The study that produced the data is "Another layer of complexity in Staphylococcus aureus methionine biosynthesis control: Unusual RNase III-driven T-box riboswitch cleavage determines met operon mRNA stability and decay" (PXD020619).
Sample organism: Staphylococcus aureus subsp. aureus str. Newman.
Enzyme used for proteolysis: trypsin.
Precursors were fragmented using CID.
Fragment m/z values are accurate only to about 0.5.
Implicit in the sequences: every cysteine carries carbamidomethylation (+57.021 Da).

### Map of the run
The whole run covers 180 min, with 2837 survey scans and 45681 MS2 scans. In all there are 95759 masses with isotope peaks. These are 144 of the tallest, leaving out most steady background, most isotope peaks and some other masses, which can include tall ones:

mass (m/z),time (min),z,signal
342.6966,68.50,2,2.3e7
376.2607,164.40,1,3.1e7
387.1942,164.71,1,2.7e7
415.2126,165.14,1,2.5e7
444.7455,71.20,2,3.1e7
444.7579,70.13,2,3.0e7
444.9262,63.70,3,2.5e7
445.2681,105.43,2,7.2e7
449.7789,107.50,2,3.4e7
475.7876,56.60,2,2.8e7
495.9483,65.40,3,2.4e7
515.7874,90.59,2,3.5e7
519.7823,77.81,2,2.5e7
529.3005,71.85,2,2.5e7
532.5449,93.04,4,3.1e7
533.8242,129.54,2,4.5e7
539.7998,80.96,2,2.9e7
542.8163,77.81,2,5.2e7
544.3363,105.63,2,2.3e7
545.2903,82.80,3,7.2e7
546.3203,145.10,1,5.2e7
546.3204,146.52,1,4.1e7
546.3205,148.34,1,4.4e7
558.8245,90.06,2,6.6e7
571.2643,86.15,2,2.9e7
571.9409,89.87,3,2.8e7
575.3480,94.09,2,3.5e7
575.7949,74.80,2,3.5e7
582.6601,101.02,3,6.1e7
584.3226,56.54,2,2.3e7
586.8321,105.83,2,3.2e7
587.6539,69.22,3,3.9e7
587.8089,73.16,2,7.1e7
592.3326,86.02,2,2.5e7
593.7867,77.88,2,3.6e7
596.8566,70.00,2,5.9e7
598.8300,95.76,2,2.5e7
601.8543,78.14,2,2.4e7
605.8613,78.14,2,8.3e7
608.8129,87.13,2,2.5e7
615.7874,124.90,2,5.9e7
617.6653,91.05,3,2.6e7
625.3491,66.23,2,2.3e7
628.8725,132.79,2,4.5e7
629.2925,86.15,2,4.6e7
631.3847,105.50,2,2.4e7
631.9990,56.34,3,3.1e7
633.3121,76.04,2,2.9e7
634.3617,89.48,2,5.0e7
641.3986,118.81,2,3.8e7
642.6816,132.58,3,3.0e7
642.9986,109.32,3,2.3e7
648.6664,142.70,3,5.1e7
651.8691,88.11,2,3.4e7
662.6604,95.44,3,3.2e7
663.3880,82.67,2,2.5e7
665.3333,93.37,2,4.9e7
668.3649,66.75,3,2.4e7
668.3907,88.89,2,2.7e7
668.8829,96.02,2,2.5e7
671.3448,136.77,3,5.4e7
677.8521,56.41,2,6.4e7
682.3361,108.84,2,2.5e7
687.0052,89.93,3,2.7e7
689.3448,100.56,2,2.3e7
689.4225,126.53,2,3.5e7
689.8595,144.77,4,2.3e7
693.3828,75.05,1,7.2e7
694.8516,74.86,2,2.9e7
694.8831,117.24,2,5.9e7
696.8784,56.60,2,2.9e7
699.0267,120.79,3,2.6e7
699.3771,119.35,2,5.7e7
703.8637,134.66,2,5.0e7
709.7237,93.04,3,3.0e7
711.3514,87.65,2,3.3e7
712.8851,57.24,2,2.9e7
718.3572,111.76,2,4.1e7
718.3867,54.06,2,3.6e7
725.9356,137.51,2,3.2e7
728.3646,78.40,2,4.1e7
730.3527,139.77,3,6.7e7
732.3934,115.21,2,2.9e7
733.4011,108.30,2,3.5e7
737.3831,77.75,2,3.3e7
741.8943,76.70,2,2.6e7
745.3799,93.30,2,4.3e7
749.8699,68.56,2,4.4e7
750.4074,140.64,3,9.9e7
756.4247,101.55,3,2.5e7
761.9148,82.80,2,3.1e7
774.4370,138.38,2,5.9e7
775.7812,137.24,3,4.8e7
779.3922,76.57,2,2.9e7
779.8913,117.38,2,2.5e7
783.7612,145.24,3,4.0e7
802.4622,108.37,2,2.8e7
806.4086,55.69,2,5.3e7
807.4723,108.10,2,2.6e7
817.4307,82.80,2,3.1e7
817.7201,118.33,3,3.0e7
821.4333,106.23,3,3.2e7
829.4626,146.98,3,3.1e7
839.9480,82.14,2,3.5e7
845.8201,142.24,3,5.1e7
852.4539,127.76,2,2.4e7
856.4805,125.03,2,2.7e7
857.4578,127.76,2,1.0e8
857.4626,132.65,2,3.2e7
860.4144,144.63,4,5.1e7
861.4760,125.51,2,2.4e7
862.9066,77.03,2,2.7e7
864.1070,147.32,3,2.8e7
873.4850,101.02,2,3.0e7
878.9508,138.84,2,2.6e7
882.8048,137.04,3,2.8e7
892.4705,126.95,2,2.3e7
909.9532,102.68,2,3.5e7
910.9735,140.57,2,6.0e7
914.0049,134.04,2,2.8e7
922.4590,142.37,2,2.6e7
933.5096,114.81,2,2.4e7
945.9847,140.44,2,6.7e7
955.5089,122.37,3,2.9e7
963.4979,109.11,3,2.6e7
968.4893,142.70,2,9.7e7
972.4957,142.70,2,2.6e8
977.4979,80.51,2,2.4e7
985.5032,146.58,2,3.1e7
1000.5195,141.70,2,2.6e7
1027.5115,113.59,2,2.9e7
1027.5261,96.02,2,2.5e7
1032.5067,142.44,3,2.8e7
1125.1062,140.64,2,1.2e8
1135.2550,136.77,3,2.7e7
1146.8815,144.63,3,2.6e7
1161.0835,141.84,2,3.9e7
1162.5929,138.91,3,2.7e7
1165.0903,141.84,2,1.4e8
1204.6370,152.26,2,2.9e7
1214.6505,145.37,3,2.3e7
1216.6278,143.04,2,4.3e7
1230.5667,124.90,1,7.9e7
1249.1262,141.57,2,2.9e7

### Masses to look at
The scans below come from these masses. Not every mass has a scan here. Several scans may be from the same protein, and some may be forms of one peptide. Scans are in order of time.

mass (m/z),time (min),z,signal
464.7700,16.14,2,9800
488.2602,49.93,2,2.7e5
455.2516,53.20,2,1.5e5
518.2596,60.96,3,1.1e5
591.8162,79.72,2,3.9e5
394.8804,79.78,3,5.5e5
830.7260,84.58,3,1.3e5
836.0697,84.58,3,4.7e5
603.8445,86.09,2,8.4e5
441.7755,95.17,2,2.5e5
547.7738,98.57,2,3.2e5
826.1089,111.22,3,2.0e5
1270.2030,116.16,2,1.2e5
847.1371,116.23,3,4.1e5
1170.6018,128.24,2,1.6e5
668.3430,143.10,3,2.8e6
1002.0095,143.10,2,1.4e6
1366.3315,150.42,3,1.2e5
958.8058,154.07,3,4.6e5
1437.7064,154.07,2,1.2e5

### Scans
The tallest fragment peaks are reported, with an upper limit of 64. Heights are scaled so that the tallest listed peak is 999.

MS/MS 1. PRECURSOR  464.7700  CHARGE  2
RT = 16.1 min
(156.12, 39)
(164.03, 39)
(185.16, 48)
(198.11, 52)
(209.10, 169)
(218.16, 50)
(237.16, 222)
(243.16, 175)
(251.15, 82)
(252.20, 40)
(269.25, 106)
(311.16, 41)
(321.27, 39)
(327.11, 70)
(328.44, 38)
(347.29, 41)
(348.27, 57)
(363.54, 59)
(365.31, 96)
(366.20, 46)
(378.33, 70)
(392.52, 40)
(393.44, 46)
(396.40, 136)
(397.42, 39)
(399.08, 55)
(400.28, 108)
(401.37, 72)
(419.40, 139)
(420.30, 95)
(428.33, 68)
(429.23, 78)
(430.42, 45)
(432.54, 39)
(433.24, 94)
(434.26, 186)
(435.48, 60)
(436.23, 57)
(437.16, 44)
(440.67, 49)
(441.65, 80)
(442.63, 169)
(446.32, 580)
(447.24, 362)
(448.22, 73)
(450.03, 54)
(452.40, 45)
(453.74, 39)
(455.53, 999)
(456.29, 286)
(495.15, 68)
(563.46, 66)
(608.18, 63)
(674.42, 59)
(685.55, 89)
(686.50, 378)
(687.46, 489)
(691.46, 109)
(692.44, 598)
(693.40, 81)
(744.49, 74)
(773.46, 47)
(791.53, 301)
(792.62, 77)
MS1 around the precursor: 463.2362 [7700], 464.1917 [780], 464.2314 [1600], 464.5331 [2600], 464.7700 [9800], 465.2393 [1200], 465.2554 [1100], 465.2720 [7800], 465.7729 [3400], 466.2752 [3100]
Annotated peaks: y1 +R(+10) 185.16; y2 +K(+8) 321.27; y3 +L 434.26; y4 +E 563.46; y5 +E 692.44; y6 +V 791.53; y6^2 396.40; b2 +HV 237.16; b4 +EE 495.15; b5 +L 608.18; b6 +K(+8) 744.49; y5-H2O 674.42; y6-H2O 773.46; b3-H2O 348.27; a2 209.10; parent-H2O^2 455.53; y5 isotope 693.40; y6 isotope 792.62
Match: HVEELK(+8)R(+10) - 0.99
From: UDP-N-acetylglucosamine 1-carboxyvinyltransferase 2 (murA2, P65456)

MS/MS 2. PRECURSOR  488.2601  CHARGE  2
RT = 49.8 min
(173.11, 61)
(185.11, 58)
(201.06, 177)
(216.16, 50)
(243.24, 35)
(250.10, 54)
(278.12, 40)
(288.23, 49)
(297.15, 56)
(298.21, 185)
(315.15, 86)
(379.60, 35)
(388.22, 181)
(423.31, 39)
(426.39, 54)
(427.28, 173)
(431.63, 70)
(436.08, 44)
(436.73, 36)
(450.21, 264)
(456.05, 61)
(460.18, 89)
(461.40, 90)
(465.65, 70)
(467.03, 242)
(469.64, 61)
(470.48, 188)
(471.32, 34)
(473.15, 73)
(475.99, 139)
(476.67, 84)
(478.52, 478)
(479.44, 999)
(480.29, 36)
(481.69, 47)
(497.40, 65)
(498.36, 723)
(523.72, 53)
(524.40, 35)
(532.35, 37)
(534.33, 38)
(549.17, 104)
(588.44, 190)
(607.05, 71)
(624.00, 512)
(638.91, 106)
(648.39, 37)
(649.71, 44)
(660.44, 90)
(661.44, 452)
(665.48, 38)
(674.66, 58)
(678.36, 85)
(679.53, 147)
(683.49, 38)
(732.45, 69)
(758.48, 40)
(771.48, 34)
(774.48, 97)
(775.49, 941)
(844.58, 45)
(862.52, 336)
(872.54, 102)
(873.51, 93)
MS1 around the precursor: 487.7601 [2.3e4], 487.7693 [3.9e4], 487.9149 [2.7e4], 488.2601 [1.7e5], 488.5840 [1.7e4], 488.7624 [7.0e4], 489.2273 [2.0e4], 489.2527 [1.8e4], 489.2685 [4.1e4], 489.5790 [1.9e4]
Annotated peaks: y1 +R(+10) 185.11; y3 +EL 427.28; y4 +A 498.36; y5 +Y 661.44; y6 +N 775.49; y6^2 388.22; y7 +S 862.52; b2 +LS 201.06; b3 +N 315.15; b6 +YAE 678.36; y6-NH3 758.48; b3-H2O 297.15; b4-H2O 460.18; b5-NH3 532.35; b6-H2O 660.44; b7-NH3 774.48; a2 173.11; b3-NH3 or y2 298.21; parent-H2O^2 479.44
Match: LSNYAELR(+10) - 0.99
From: Oligopeptidase F (pepF, A0A0H3KGB8)

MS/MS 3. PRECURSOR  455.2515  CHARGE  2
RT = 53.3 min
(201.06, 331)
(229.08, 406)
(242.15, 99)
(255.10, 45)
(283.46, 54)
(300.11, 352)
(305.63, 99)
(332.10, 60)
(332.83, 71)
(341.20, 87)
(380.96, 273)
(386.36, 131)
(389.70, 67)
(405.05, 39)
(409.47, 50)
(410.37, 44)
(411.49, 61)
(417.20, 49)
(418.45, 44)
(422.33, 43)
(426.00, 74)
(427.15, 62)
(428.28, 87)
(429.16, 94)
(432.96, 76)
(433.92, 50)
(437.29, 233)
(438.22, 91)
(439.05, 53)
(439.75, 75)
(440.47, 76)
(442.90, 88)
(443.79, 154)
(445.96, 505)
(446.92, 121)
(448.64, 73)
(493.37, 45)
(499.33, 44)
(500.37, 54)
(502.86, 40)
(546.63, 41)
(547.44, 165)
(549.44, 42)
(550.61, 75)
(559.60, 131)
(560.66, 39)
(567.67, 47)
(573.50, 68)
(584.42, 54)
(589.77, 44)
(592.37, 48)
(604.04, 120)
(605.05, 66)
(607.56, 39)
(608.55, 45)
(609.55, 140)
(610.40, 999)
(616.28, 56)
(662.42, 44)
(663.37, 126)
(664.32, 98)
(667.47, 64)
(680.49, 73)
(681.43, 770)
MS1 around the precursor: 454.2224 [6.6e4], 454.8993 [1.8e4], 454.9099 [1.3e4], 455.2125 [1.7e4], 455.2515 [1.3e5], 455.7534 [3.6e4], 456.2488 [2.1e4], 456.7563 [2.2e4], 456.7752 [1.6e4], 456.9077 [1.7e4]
Annotated peaks: none made
Match: no peptide assigned

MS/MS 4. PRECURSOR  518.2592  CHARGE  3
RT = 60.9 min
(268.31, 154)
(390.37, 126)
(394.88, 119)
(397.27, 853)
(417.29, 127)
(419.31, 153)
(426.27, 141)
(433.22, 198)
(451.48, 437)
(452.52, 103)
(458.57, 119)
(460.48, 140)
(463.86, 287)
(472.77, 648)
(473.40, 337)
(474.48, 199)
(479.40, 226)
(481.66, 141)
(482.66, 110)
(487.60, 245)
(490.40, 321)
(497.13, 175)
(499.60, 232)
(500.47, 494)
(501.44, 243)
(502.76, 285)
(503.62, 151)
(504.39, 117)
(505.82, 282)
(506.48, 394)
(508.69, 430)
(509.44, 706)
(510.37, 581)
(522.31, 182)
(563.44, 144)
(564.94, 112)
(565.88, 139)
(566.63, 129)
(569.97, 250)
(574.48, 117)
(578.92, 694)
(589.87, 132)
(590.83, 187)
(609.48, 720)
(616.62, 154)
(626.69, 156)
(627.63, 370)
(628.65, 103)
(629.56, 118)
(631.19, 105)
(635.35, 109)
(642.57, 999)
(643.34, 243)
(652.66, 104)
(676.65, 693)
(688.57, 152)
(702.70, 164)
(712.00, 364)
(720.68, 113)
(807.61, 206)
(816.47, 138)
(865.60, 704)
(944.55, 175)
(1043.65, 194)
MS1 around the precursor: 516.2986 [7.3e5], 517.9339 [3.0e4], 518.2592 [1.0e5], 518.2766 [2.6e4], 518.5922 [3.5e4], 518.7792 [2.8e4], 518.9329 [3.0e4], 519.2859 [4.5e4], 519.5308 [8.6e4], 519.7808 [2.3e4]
Annotated peaks: y3 +PDR(+10) 397.27; y5 +VI 609.48; b7 816.47; b8 +Q 944.55; b8^2 472.77; b9 +V 1043.65; b9^2 522.31; b10^2 +I 578.92; b11^2 +P 627.63; b4-H2O 419.31; b10-H2O^2 569.97
Match: ELHGSEYQVIPDR(+10) - 0.99
From: UDP-N-acetylglucosamine 1-carboxyvinyltransferase 2 (murA2, P65456)

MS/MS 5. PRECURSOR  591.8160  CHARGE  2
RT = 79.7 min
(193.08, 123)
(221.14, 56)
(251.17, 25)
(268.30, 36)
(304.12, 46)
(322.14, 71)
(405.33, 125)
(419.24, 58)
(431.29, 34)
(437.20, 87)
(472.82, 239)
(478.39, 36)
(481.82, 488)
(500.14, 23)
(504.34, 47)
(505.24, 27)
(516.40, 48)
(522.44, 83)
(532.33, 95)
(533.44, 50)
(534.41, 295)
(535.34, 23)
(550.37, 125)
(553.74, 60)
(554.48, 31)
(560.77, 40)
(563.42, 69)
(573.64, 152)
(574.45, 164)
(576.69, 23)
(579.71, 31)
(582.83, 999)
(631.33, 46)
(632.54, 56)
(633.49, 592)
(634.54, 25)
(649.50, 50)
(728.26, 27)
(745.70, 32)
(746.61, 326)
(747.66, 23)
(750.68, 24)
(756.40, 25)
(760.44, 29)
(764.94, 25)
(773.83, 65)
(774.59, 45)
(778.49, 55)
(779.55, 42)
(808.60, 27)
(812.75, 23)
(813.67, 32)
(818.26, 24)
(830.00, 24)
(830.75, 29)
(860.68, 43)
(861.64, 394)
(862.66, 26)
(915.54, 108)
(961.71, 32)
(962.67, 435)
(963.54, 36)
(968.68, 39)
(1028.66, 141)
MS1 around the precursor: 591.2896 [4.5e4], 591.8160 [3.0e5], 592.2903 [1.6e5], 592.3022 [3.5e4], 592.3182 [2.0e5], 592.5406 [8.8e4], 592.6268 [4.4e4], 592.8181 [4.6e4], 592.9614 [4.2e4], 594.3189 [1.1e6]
Annotated peaks: y2 +LK(+8) 268.30; y3 +H 405.33; y4 +E 534.41; y5 +V 633.49; y6 +I 746.61; y7 +D 861.64; y8 +T 962.67; y8^2 481.82; y9^2 +Y 563.42; b2 +GY 221.14; b4 +TD 437.20; b5 +I 550.37; b6 +V 649.50; b7 +E 778.49; b8 +H 915.54; b9 +L 1028.66; y4-H2O 516.40; y8-H2O^2 472.82; b4-H2O 419.24; b5-H2O 532.33; b6-H2O 631.33; b7-H2O 760.44; a2 193.08; a5 522.44; parent-H2O^2 582.83; y4 isotope 535.34; y5 isotope 634.54; y6 isotope 747.66; y7 isotope 862.66; y8 isotope 963.54
Match: GYTDIVEHLK(+8) - 0.99
From: UDP-N-acetylglucosamine 1-carboxyvinyltransferase 2 (murA2, P65456)

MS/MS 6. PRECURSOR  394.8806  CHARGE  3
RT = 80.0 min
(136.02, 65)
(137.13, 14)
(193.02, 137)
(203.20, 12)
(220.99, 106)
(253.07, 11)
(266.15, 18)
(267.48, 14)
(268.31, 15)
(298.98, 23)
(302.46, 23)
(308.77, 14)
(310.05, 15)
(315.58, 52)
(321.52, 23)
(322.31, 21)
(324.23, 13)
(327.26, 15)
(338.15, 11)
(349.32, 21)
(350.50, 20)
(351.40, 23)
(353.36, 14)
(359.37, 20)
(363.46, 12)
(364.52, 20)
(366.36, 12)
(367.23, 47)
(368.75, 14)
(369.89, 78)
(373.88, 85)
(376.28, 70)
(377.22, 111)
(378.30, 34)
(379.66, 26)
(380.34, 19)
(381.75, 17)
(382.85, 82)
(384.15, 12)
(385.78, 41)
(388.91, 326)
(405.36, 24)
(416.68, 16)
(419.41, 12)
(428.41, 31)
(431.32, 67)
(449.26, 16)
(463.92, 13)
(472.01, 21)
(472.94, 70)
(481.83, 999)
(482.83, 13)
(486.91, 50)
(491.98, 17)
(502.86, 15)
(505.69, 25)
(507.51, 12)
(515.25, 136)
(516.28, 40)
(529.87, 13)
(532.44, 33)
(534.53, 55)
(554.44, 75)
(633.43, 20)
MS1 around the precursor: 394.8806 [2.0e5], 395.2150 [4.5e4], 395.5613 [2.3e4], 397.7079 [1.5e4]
The same neutral mass as scan 5, at another charge and at about the same time. Shared peaks include scan 5's b2, y3 and y8^2.
Annotated peaks: y3 +HLK(+8) 405.36; y6^2 +IVE 373.88; y7^2 +D 431.32; y8^2 +T 481.83; b2 +GY 220.99; b9^2 515.25; a2 193.02; parent-H2O^3 388.91; Imm-Y 136.02
Match: GYTDIVEHLK(+8) - 0.99
From: UDP-N-acetylglucosamine 1-carboxyvinyltransferase 2 (murA2, P65456)

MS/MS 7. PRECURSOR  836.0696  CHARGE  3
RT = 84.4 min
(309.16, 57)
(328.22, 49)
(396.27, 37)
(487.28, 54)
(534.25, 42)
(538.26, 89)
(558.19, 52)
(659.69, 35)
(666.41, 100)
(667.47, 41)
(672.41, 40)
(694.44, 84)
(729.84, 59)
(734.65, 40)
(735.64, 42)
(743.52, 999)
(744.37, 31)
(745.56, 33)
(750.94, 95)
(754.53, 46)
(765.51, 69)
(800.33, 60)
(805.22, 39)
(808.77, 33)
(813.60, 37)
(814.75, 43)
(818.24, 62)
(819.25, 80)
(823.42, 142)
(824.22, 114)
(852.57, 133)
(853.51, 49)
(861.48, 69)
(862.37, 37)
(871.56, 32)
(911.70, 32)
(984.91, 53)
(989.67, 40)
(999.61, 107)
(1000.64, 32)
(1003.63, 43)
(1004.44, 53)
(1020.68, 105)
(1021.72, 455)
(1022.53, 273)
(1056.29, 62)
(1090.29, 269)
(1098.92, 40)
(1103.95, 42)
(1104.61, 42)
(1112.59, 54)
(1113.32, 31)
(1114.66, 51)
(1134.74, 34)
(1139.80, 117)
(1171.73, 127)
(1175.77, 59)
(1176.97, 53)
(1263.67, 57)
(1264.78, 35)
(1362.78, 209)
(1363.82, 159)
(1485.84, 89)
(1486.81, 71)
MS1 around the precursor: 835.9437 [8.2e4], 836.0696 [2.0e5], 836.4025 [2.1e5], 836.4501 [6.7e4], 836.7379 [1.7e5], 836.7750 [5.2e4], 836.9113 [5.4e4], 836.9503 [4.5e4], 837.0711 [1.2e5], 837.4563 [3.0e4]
Annotated peaks: y3 +IQK(+8) 396.27; y5 +AA 538.26; y6 +Q 666.41; y7 +V 765.51; y8 +S 852.57; y9 +F 999.61; y10 +D 1114.66; y11 +G 1171.73; y14 +PGC 1485.84; y14^2 743.52; y15^2 +C 823.42; y18^2 +PNW 1021.72; y19^2 +K(+8) 1090.29; y20^2 +V 1139.80; b3 +NNV 328.22; b7 861.48; b15^2 871.56; b17^2 +VQ 984.91; b18^2 +A 1020.68; b20^2 +AI 1112.59; y6 isotope 667.47; y8 isotope 853.51; y9 isotope 1000.64; y14 isotope 1486.81
Match: NNVK(+8)PNWCPGCGDFSVQAAIQK(+8) - 0.99
From: Pyruvate ferredoxin oxidoreductase, beta subunit (porB, A0A0H3KCH0)

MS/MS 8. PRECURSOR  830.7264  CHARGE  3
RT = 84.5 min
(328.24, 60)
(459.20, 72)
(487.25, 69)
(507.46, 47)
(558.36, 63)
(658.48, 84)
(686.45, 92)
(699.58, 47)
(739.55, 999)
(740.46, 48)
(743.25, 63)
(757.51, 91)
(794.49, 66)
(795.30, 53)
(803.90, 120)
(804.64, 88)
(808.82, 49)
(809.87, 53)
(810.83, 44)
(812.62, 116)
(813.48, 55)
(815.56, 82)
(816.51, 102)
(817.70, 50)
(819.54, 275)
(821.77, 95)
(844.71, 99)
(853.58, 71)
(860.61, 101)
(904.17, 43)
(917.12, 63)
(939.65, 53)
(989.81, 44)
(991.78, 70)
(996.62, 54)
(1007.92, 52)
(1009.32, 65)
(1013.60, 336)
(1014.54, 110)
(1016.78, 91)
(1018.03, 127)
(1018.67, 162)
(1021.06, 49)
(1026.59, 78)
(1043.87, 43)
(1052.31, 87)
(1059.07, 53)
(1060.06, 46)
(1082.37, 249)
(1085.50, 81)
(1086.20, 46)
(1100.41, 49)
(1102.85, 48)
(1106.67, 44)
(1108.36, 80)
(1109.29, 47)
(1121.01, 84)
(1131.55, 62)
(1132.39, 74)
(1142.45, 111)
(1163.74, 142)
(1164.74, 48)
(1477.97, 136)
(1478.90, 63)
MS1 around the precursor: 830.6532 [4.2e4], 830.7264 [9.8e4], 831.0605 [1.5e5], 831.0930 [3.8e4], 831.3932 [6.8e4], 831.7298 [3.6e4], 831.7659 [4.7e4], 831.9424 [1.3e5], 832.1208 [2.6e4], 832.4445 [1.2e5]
Annotated peaks: y6 658.48; y7 +V 757.51; y8 +S 844.71; y9 +F 991.78; y10 +D 1106.67; y11 +G 1163.74; y15^2 819.54; y18^2 +PNW 1018.03; y19^2 +K 1082.37; b3 +NNV 328.24; b7 853.58; b8 +C 1013.60; b8^2 507.46; b16^2 917.12; b18^2 +QA 1016.78; b19^2 +A 1052.31; b8-NH3 996.62; y14^2 or y7-H2O 739.55; b8 isotope 1014.54; y11 isotope 1164.74
Match: NNVKPNWCPGCGDFSVQAAIQK - 0.99
From: Pyruvate ferredoxin oxidoreductase, beta subunit (porB, A0A0H3KCH0)

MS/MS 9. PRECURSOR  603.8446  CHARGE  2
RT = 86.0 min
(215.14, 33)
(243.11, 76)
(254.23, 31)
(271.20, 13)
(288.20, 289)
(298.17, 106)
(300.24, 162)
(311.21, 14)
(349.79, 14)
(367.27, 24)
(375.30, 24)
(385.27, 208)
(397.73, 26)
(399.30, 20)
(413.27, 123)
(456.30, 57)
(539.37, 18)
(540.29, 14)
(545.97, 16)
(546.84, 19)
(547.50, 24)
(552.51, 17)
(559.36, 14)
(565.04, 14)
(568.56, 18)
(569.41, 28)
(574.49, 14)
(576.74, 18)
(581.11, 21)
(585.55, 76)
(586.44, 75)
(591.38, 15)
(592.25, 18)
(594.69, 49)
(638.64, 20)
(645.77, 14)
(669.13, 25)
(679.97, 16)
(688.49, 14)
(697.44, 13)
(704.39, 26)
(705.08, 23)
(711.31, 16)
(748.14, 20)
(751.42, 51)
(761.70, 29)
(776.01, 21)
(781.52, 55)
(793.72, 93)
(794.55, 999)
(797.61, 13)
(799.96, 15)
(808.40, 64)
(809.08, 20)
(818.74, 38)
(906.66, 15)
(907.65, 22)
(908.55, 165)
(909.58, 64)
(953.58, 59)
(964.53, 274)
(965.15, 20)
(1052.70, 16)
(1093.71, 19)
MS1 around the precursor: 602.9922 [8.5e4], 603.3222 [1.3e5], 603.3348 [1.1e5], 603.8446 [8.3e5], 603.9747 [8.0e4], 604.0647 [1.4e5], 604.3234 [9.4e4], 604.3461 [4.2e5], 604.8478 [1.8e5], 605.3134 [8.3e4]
Annotated peaks: y2 +VK(+8) 254.23; y4 +SD 456.30; y5 +I 569.41; y7 +PQ 794.55; y7^2 397.73; y8 +L 907.65; y9 +G 964.53; y10^2 +E 547.50; b2 +LE 243.11; b3 +G 300.24; b4 +L 413.27; b7 +PQI 751.42; b9 +SD 953.58; a2 215.14; a4 385.27
Match: LEGLPQISDVK(+8) - 0.99
From: UDP-N-acetylglucosamine 1-carboxyvinyltransferase 2 (murA2, P65456)

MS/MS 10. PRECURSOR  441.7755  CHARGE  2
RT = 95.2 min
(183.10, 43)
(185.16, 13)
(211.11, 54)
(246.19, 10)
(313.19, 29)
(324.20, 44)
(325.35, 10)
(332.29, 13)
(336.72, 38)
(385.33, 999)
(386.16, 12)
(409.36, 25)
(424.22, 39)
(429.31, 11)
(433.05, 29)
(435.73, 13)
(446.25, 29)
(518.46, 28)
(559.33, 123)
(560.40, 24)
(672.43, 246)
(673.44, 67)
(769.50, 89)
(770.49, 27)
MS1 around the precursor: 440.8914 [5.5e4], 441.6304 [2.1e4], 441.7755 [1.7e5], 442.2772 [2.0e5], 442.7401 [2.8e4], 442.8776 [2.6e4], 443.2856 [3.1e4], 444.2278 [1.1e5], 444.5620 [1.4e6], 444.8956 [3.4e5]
Annotated peaks: y1 +R(+10) 185.16; y2 +F 332.29; y3 +N 446.25; y4 +L 559.33; y5 +L 672.43; y5^2 336.72; y6 +P 769.50; y6^2 385.33; b2 +LP 211.11; b3 +L 324.20; a2 183.10; a4 409.36; y4 isotope 560.40; y5 isotope 673.44; y6 isotope 770.49
Match: LPLLNFR(+10) - 0.99
From: Cardiolipin synthase (NWMN_1230, A0A0H3K8D4)

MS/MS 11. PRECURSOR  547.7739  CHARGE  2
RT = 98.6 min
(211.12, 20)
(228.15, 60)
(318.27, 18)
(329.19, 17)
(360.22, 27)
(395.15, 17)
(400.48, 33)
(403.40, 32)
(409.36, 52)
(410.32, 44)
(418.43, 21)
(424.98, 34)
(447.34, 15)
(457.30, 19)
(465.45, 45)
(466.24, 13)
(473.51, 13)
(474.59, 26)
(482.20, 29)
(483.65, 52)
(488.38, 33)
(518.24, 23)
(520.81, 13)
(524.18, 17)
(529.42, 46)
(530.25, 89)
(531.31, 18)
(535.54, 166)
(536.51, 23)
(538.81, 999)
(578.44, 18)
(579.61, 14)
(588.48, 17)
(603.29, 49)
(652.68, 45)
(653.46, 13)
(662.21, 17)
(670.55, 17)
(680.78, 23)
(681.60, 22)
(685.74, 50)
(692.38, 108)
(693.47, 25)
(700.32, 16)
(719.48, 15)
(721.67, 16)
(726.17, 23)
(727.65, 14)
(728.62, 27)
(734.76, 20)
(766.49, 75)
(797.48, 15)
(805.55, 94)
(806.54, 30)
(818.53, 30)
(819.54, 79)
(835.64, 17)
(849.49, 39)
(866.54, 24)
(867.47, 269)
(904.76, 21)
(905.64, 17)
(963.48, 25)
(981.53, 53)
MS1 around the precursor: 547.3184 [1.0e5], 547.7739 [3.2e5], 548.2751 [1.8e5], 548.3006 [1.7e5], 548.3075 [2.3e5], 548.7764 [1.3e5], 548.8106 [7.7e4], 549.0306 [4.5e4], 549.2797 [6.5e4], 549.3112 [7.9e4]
Annotated peaks: y3 +WFK(+8) 488.38; y4 +D 603.29; y5 +Y 766.49; y6 +T 867.47; y7 +N 981.53; b2 +IN 228.15; y6-H2O 849.49; y7-H2O 963.48; parent-H2O^2 538.81
Match: INTYDWFK(+8) - 0.99
From: Pyruvate ferredoxin oxidoreductase, beta subunit (porB, A0A0H3KCH0)

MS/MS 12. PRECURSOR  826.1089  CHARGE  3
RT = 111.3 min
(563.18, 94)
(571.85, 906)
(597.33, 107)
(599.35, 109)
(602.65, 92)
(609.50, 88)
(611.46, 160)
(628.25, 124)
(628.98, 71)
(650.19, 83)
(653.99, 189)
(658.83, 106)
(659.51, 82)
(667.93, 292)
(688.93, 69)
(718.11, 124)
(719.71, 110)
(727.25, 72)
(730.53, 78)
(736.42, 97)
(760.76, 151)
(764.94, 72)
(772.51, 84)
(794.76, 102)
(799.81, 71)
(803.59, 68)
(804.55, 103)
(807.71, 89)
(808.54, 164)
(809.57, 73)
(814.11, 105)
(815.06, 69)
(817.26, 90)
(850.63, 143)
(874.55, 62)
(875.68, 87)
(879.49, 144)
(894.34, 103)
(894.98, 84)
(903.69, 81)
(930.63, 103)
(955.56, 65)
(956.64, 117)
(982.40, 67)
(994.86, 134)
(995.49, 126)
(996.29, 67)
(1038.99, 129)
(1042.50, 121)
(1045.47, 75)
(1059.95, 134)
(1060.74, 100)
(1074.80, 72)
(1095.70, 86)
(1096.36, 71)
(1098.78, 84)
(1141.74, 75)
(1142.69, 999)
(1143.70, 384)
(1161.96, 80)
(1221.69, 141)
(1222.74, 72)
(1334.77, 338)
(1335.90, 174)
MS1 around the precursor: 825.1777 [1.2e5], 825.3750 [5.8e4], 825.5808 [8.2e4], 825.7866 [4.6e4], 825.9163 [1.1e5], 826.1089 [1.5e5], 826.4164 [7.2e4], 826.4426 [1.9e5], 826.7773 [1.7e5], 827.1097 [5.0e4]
Annotated peaks: y8 930.63; y9 +D 1045.47; y10 +P 1142.69; y10^2 571.85; y11^2 +I 628.25; y15^2 875.68; b5 599.35; b9 1074.80; b10 +F 1221.69; b10^2 611.46; b11 +I 1334.77; b11^2 667.93; b15^2 874.55; b13-H2O^2 764.94; b20^2 or y20-H2O^2 1161.96; y10 isotope 1143.70; b10 isotope 1222.74; b11 isotope 1335.90
Match: K(+8)SVYLQSPYFIPDNSYINAIK(+8) - 0.99
From: Cardiolipin synthase (NWMN_1230, A0A0H3K8D4)

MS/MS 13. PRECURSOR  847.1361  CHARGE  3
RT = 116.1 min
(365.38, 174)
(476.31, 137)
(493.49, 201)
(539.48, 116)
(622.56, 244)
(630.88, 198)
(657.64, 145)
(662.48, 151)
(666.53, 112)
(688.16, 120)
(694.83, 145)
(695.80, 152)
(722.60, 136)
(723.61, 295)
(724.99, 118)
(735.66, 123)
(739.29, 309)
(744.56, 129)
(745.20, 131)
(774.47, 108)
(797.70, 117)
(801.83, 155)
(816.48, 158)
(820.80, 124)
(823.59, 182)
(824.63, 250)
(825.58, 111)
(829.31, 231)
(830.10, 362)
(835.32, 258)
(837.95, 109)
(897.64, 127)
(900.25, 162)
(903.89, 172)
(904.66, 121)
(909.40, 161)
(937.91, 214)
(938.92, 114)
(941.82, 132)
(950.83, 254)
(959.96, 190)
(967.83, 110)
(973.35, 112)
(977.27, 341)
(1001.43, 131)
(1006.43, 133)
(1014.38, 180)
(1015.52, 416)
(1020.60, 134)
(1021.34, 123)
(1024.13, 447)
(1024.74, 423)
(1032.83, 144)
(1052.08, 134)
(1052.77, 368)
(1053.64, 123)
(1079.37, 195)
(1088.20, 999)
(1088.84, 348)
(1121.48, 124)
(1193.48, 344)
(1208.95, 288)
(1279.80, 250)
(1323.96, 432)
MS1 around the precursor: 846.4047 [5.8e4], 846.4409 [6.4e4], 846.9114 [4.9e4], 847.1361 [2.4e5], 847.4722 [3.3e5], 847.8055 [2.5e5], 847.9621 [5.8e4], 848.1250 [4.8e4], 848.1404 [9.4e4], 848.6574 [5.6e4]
Annotated peaks: y3 +PLK(+8) 365.38; y4 +Q 493.49; y5 +E 622.56; y6 +T 723.61; y7 +T 824.63; y9 +DI 1052.77; y11 +GV 1208.95; y12 +A 1279.80; b14^2 666.53; b16^2 +GV 744.56; b19^2 +DIT 909.40; b21^2 +TE 1024.13; b22^2 +Q 1088.20; b24^2 +PL 1193.48; b14-H2O^2 657.64; b16-H2O^2 735.66; b19-H2O^2 900.25; b20-H2O^2 950.83; b22-H2O^2 1079.37; b20^2 or y18^2 959.96; y7 isotope 825.58; y9 isotope 1053.64
Match: K(+8)GGSVSPVELANIAGVDITTEQPLK(+8) - 0.99
From: Oligopeptidase F (pepF, A0A0H3KGB8)

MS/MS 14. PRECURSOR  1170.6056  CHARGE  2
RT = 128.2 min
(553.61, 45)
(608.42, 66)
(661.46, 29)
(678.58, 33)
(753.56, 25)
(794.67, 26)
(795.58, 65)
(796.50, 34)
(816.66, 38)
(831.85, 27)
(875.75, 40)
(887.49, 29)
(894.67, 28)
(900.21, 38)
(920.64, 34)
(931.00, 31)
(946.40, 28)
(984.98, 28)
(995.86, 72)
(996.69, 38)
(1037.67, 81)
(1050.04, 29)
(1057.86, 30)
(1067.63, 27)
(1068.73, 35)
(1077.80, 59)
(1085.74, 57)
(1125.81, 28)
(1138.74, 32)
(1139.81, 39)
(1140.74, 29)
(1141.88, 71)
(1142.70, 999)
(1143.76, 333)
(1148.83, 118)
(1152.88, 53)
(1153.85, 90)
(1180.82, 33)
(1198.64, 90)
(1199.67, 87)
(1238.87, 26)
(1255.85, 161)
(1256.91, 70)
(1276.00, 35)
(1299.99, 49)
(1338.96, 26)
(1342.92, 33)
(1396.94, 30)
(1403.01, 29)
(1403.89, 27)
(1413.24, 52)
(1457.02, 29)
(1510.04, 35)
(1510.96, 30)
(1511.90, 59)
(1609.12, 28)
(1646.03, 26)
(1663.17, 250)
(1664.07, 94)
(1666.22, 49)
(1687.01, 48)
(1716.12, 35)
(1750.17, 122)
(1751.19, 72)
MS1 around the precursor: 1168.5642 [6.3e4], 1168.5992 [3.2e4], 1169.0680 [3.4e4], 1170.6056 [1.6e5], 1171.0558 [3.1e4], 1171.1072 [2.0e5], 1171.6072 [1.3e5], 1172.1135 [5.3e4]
Compared with scan 12, this peptide measures about 136.11 Da lighter. The peaks in common include that scan's y10 and y15^2. Shifted by that mass: scan 12's b10 to 1085.74 (b9 here), b11 to 1198.64 (b10 here).
Annotated peaks: y7 816.66; y10 +PDN 1142.70; y11 +I 1255.85; y12 +F 1403.01; y14 +PY 1663.17; y15 +S 1750.17; y15^2 875.75; y18^2 +YLQ 1077.80; b6 678.58; b9 +PYF 1085.74; b10 +I 1198.64; y10-NH3 1125.81; y11-NH3 1238.87; y14-NH3 1646.03; b6-NH3 661.46; b8-H2O 920.64; b9-H2O 1067.63; b9-NH3 1068.73; b10-H2O 1180.82; y10 isotope 1143.76; y11 isotope 1256.91; y12 isotope 1403.89; y14 isotope 1664.07; y15 isotope 1751.19
Match: SVYLQSPYFIPDNSYINAIK(+8) - 0.90
From: Cardiolipin synthase (NWMN_1230, A0A0H3K8D4)

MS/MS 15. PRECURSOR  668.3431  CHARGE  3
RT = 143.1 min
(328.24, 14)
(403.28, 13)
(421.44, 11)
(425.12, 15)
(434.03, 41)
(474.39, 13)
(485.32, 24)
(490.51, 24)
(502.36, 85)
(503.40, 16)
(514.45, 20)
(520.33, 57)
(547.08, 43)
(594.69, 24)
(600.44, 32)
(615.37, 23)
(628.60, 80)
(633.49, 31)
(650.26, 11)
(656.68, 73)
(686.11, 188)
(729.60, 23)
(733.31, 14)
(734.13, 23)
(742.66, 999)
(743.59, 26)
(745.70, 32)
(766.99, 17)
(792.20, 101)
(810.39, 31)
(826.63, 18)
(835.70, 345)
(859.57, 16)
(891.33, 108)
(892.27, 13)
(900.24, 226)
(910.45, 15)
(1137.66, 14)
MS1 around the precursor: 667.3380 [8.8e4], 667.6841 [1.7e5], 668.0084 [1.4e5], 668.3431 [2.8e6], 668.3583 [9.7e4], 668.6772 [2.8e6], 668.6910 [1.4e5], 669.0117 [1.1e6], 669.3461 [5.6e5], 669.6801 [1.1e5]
Annotated peaks: y6 729.60; y7^2 +H 434.03; y8^2 +L 490.51; y9^2 +L 547.08; y10^2 +Y 628.60; y11^2 +D 686.11; y12^2 +I 742.66; y13^2 +V 792.20; y14^2 +S 835.70; y15^2 +E 900.24; b5 520.33; b6 +I 633.49; b13^2 745.70; b14^2 +E 810.39; y15-H2O^2 891.33; b5-H2O 502.36; b6-H2O 615.37; b5-H2O isotope 503.40
Match: GFESVIDYLLHSQEVTR(+10) - 0.99
From: Oligopeptidase F (pepF, A0A0H3KGB8)

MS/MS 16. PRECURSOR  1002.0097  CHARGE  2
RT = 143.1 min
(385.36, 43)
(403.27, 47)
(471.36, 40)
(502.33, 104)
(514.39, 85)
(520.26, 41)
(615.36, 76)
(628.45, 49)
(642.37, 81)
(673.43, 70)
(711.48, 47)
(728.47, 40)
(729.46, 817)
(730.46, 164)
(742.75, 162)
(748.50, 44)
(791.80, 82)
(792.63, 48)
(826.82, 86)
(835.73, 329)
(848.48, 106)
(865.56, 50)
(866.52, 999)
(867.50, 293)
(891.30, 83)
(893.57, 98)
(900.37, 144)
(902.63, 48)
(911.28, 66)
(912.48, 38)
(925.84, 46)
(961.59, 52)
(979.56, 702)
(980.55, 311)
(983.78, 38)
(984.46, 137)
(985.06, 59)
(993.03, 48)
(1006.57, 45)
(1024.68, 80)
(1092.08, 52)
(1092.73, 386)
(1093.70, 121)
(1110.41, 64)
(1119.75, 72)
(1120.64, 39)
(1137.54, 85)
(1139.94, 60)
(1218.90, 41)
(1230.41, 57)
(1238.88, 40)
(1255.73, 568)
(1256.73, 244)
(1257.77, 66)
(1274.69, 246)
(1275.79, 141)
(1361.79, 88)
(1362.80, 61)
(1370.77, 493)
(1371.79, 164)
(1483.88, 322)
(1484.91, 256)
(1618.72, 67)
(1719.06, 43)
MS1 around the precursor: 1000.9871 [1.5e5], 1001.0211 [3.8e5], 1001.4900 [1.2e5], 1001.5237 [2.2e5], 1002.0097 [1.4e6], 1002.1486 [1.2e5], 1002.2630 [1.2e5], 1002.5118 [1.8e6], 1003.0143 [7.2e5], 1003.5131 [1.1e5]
The same neutral mass as scan 15, in a different charge state and at about the same time. Shared peaks include that scan's b5, y6, y10^2, y12^2, y14^2 and y15^2.
Annotated peaks: y3 +VTR(+10) 385.36; y4 +E 514.39; y5 +Q 642.37; y6 +S 729.46; y7 +H 866.52; y8 +L 979.56; y9 +L 1092.73; y10 +Y 1255.73; y10^2 628.45; y11 +D 1370.77; y12 +I 1483.88; y12^2 742.75; y14^2 +SV 835.73; y15^2 +E 900.37; b5 520.26; b7 +ID 748.50; b9 +YL 1024.68; b10 +L 1137.54; b11 +H 1274.69; b12 +S 1361.79; b14 +QE 1618.72; y6-H2O 711.48; y7-H2O 848.48; y8-H2O 961.59; y15-H2O^2 891.30; b4-H2O 403.27; b5-H2O 502.33; b6-H2O 615.36; b8-H2O 893.57; b9-H2O 1006.57; b10-H2O 1119.75; parent-H2O^2 993.03; y7 isotope 867.50; y8 isotope 980.55; y9 isotope 1093.70; b11 isotope 1275.79; b12 isotope 1362.80; y11 isotope 1371.79; y12 isotope 1484.91
Match: GFESVIDYLLHSQEVTR(+10) - 0.99
From: Oligopeptidase F (pepF, A0A0H3KGB8)

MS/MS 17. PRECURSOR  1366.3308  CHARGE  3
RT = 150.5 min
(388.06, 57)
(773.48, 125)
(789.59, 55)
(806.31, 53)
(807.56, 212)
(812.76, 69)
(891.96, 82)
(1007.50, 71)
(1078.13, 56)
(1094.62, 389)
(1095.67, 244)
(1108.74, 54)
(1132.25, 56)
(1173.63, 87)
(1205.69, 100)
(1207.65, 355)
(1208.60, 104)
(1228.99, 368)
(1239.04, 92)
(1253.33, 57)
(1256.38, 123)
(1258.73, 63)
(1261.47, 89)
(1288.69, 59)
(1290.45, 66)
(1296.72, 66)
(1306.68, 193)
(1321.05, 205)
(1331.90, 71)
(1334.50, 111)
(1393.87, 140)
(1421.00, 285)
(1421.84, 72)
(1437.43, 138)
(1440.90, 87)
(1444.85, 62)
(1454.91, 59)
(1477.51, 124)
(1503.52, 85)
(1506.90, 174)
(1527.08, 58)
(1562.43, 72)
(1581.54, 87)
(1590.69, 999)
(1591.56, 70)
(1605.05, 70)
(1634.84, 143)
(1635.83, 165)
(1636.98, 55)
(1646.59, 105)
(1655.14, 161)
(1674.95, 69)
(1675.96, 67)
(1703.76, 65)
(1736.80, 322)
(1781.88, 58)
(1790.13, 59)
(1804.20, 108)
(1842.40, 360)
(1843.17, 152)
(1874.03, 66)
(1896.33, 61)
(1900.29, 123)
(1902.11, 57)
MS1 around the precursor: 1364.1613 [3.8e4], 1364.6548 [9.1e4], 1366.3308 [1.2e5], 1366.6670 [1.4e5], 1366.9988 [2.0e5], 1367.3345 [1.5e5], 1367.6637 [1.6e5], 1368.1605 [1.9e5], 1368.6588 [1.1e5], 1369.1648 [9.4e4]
Annotated peaks: y6 807.56; y9 +GDD 1094.62; y10 +L 1207.65; y11 +V 1306.68; y12 +S 1393.87; y13 +L 1506.90; y15 +GA 1634.84; y16 +F 1781.88; b11 1258.73; y11-H2O 1288.69; b7-NH3 773.48; b13-H2O 1440.90; a15 1674.95; y9 isotope 1095.67; y10 isotope 1208.60; y15 isotope 1635.83
Match: ISVDPDYEPEISIEDSK(+8)NYIFGALSVLGDDYTNMLR(+10) - 0.90
From: Oligopeptidase F (pepF, A0A0H3KGB8)

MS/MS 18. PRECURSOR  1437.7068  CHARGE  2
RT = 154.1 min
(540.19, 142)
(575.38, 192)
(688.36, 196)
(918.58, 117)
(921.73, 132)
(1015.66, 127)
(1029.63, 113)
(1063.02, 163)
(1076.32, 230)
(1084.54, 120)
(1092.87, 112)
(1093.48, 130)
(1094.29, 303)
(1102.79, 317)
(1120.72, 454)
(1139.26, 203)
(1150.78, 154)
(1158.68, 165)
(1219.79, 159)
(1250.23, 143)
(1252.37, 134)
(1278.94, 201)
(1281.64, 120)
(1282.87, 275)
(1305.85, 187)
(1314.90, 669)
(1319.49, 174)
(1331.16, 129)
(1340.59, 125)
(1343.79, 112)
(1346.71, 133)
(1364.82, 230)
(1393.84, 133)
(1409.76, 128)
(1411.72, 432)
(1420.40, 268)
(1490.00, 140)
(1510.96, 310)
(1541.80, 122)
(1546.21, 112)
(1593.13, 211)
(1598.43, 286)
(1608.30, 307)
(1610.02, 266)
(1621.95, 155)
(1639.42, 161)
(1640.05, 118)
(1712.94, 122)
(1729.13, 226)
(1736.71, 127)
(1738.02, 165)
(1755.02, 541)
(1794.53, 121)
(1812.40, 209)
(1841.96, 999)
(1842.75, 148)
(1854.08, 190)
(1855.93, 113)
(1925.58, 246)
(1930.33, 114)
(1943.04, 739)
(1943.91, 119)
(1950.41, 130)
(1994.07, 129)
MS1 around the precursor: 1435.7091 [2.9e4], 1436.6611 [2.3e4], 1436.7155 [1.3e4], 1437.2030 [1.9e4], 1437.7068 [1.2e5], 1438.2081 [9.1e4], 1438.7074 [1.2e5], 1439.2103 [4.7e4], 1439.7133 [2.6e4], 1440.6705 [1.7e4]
Annotated peaks: y6 688.36; y11 1282.87; y12 +E 1411.72; y13 +V 1510.96; y14 +E 1640.05; y15 +D 1755.02; y16 +V 1854.08; y23^2 1343.79; b10 1120.72; b12 +DE 1364.82; b15 +VEK(+8) 1729.13; b16 +L 1841.96; b16^2 921.73; b17 +T 1943.04; b19^2 +DE 1094.29; b20^2 +I 1150.78; b23^2 +EQA 1314.90; y9-H2O 1015.66; y12-H2O 1393.84; y14-H2O 1621.95; y15-NH3 1738.02; b10-H2O 1102.79; b12-H2O 1346.71; a10 1092.87; y5 or b5-H2O 575.38; b17 isotope 1943.91
Match: STIQYISDLVDEVEK(+8)LTDEIEQANN - 0.99
From: Oligopeptidase F (pepF, A0A0H3KGB8)

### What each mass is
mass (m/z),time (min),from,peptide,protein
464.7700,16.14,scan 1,HVEELK(+8)R(+10),murA2
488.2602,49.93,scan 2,LSNYAELR(+10),pepF
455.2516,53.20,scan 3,unassigned,-
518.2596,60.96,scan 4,ELHGSEYQVIPDR(+10),murA2
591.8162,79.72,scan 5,GYTDIVEHLK(+8),murA2
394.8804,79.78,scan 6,GYTDIVEHLK(+8),murA2
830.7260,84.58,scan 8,NNVKPNWCPGCGDFSVQAAIQK,porB
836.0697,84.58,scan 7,NNVK(+8)PNWCPGCGDFSVQAAIQK(+8),porB
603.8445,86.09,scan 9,LEGLPQISDVK(+8),murA2
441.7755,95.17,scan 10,LPLLNFR(+10),Cardiolipin synthase (A0A0H3K8D4)
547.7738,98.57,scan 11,INTYDWFK(+8),porB
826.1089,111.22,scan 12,K(+8)SVYLQSPYFIPDNSYINAIK(+8),Cardiolipin synthase (A0A0H3K8D4)
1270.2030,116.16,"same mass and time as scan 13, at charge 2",K(+8)GGSVSPVELANIAGVDITTEQPLK(+8),pepF
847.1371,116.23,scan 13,K(+8)GGSVSPVELANIAGVDITTEQPLK(+8),pepF
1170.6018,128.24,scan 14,SVYLQSPYFIPDNSYINAIK(+8),Cardiolipin synthase (A0A0H3K8D4)
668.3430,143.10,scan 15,GFESVIDYLLHSQEVTR(+10),pepF
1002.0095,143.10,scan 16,GFESVIDYLLHSQEVTR(+10),pepF
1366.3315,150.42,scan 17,ISVDPDYEPEISIEDSK(+8)NYIFGALSVLGDDYTNMLR(+10),pepF
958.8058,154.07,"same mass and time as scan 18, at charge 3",STIQYISDLVDEVEK(+8)LTDEIEQANN,pepF
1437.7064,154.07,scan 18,STIQYISDLVDEVEK(+8)LTDEIEQANN,pepF

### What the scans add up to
- Scans 1, 4, 5, 6 and 9: 4 peptides of UDP-N-acetylglucosamine 1-carboxyvinyltransferase 2 (murA2, P65456). These scans cover residues 43-53, 223-235, 336-342 and 399-408 of its 419 residues.
- Scans 2, 13, 15, 16, 17 and 18: 5 peptides of Oligopeptidase F (pepF, A0A0H3KGB8). These scans cover residues 74-81, 247-263, 304-339 and 555-604 of its 604 residues.
- Scans 7, 8 and 11: 2 peptides of Pyruvate ferredoxin oxidoreductase, beta subunit (porB, A0A0H3KCH0). These scans cover residues 9-30 and 205-212 of its 288 residues.
- Scans 10, 12 and 14: 3 peptides of Cardiolipin synthase (NWMN_1230, A0A0H3K8D4). These scans cover residues 230-236 and 351-371 of its 502 residues.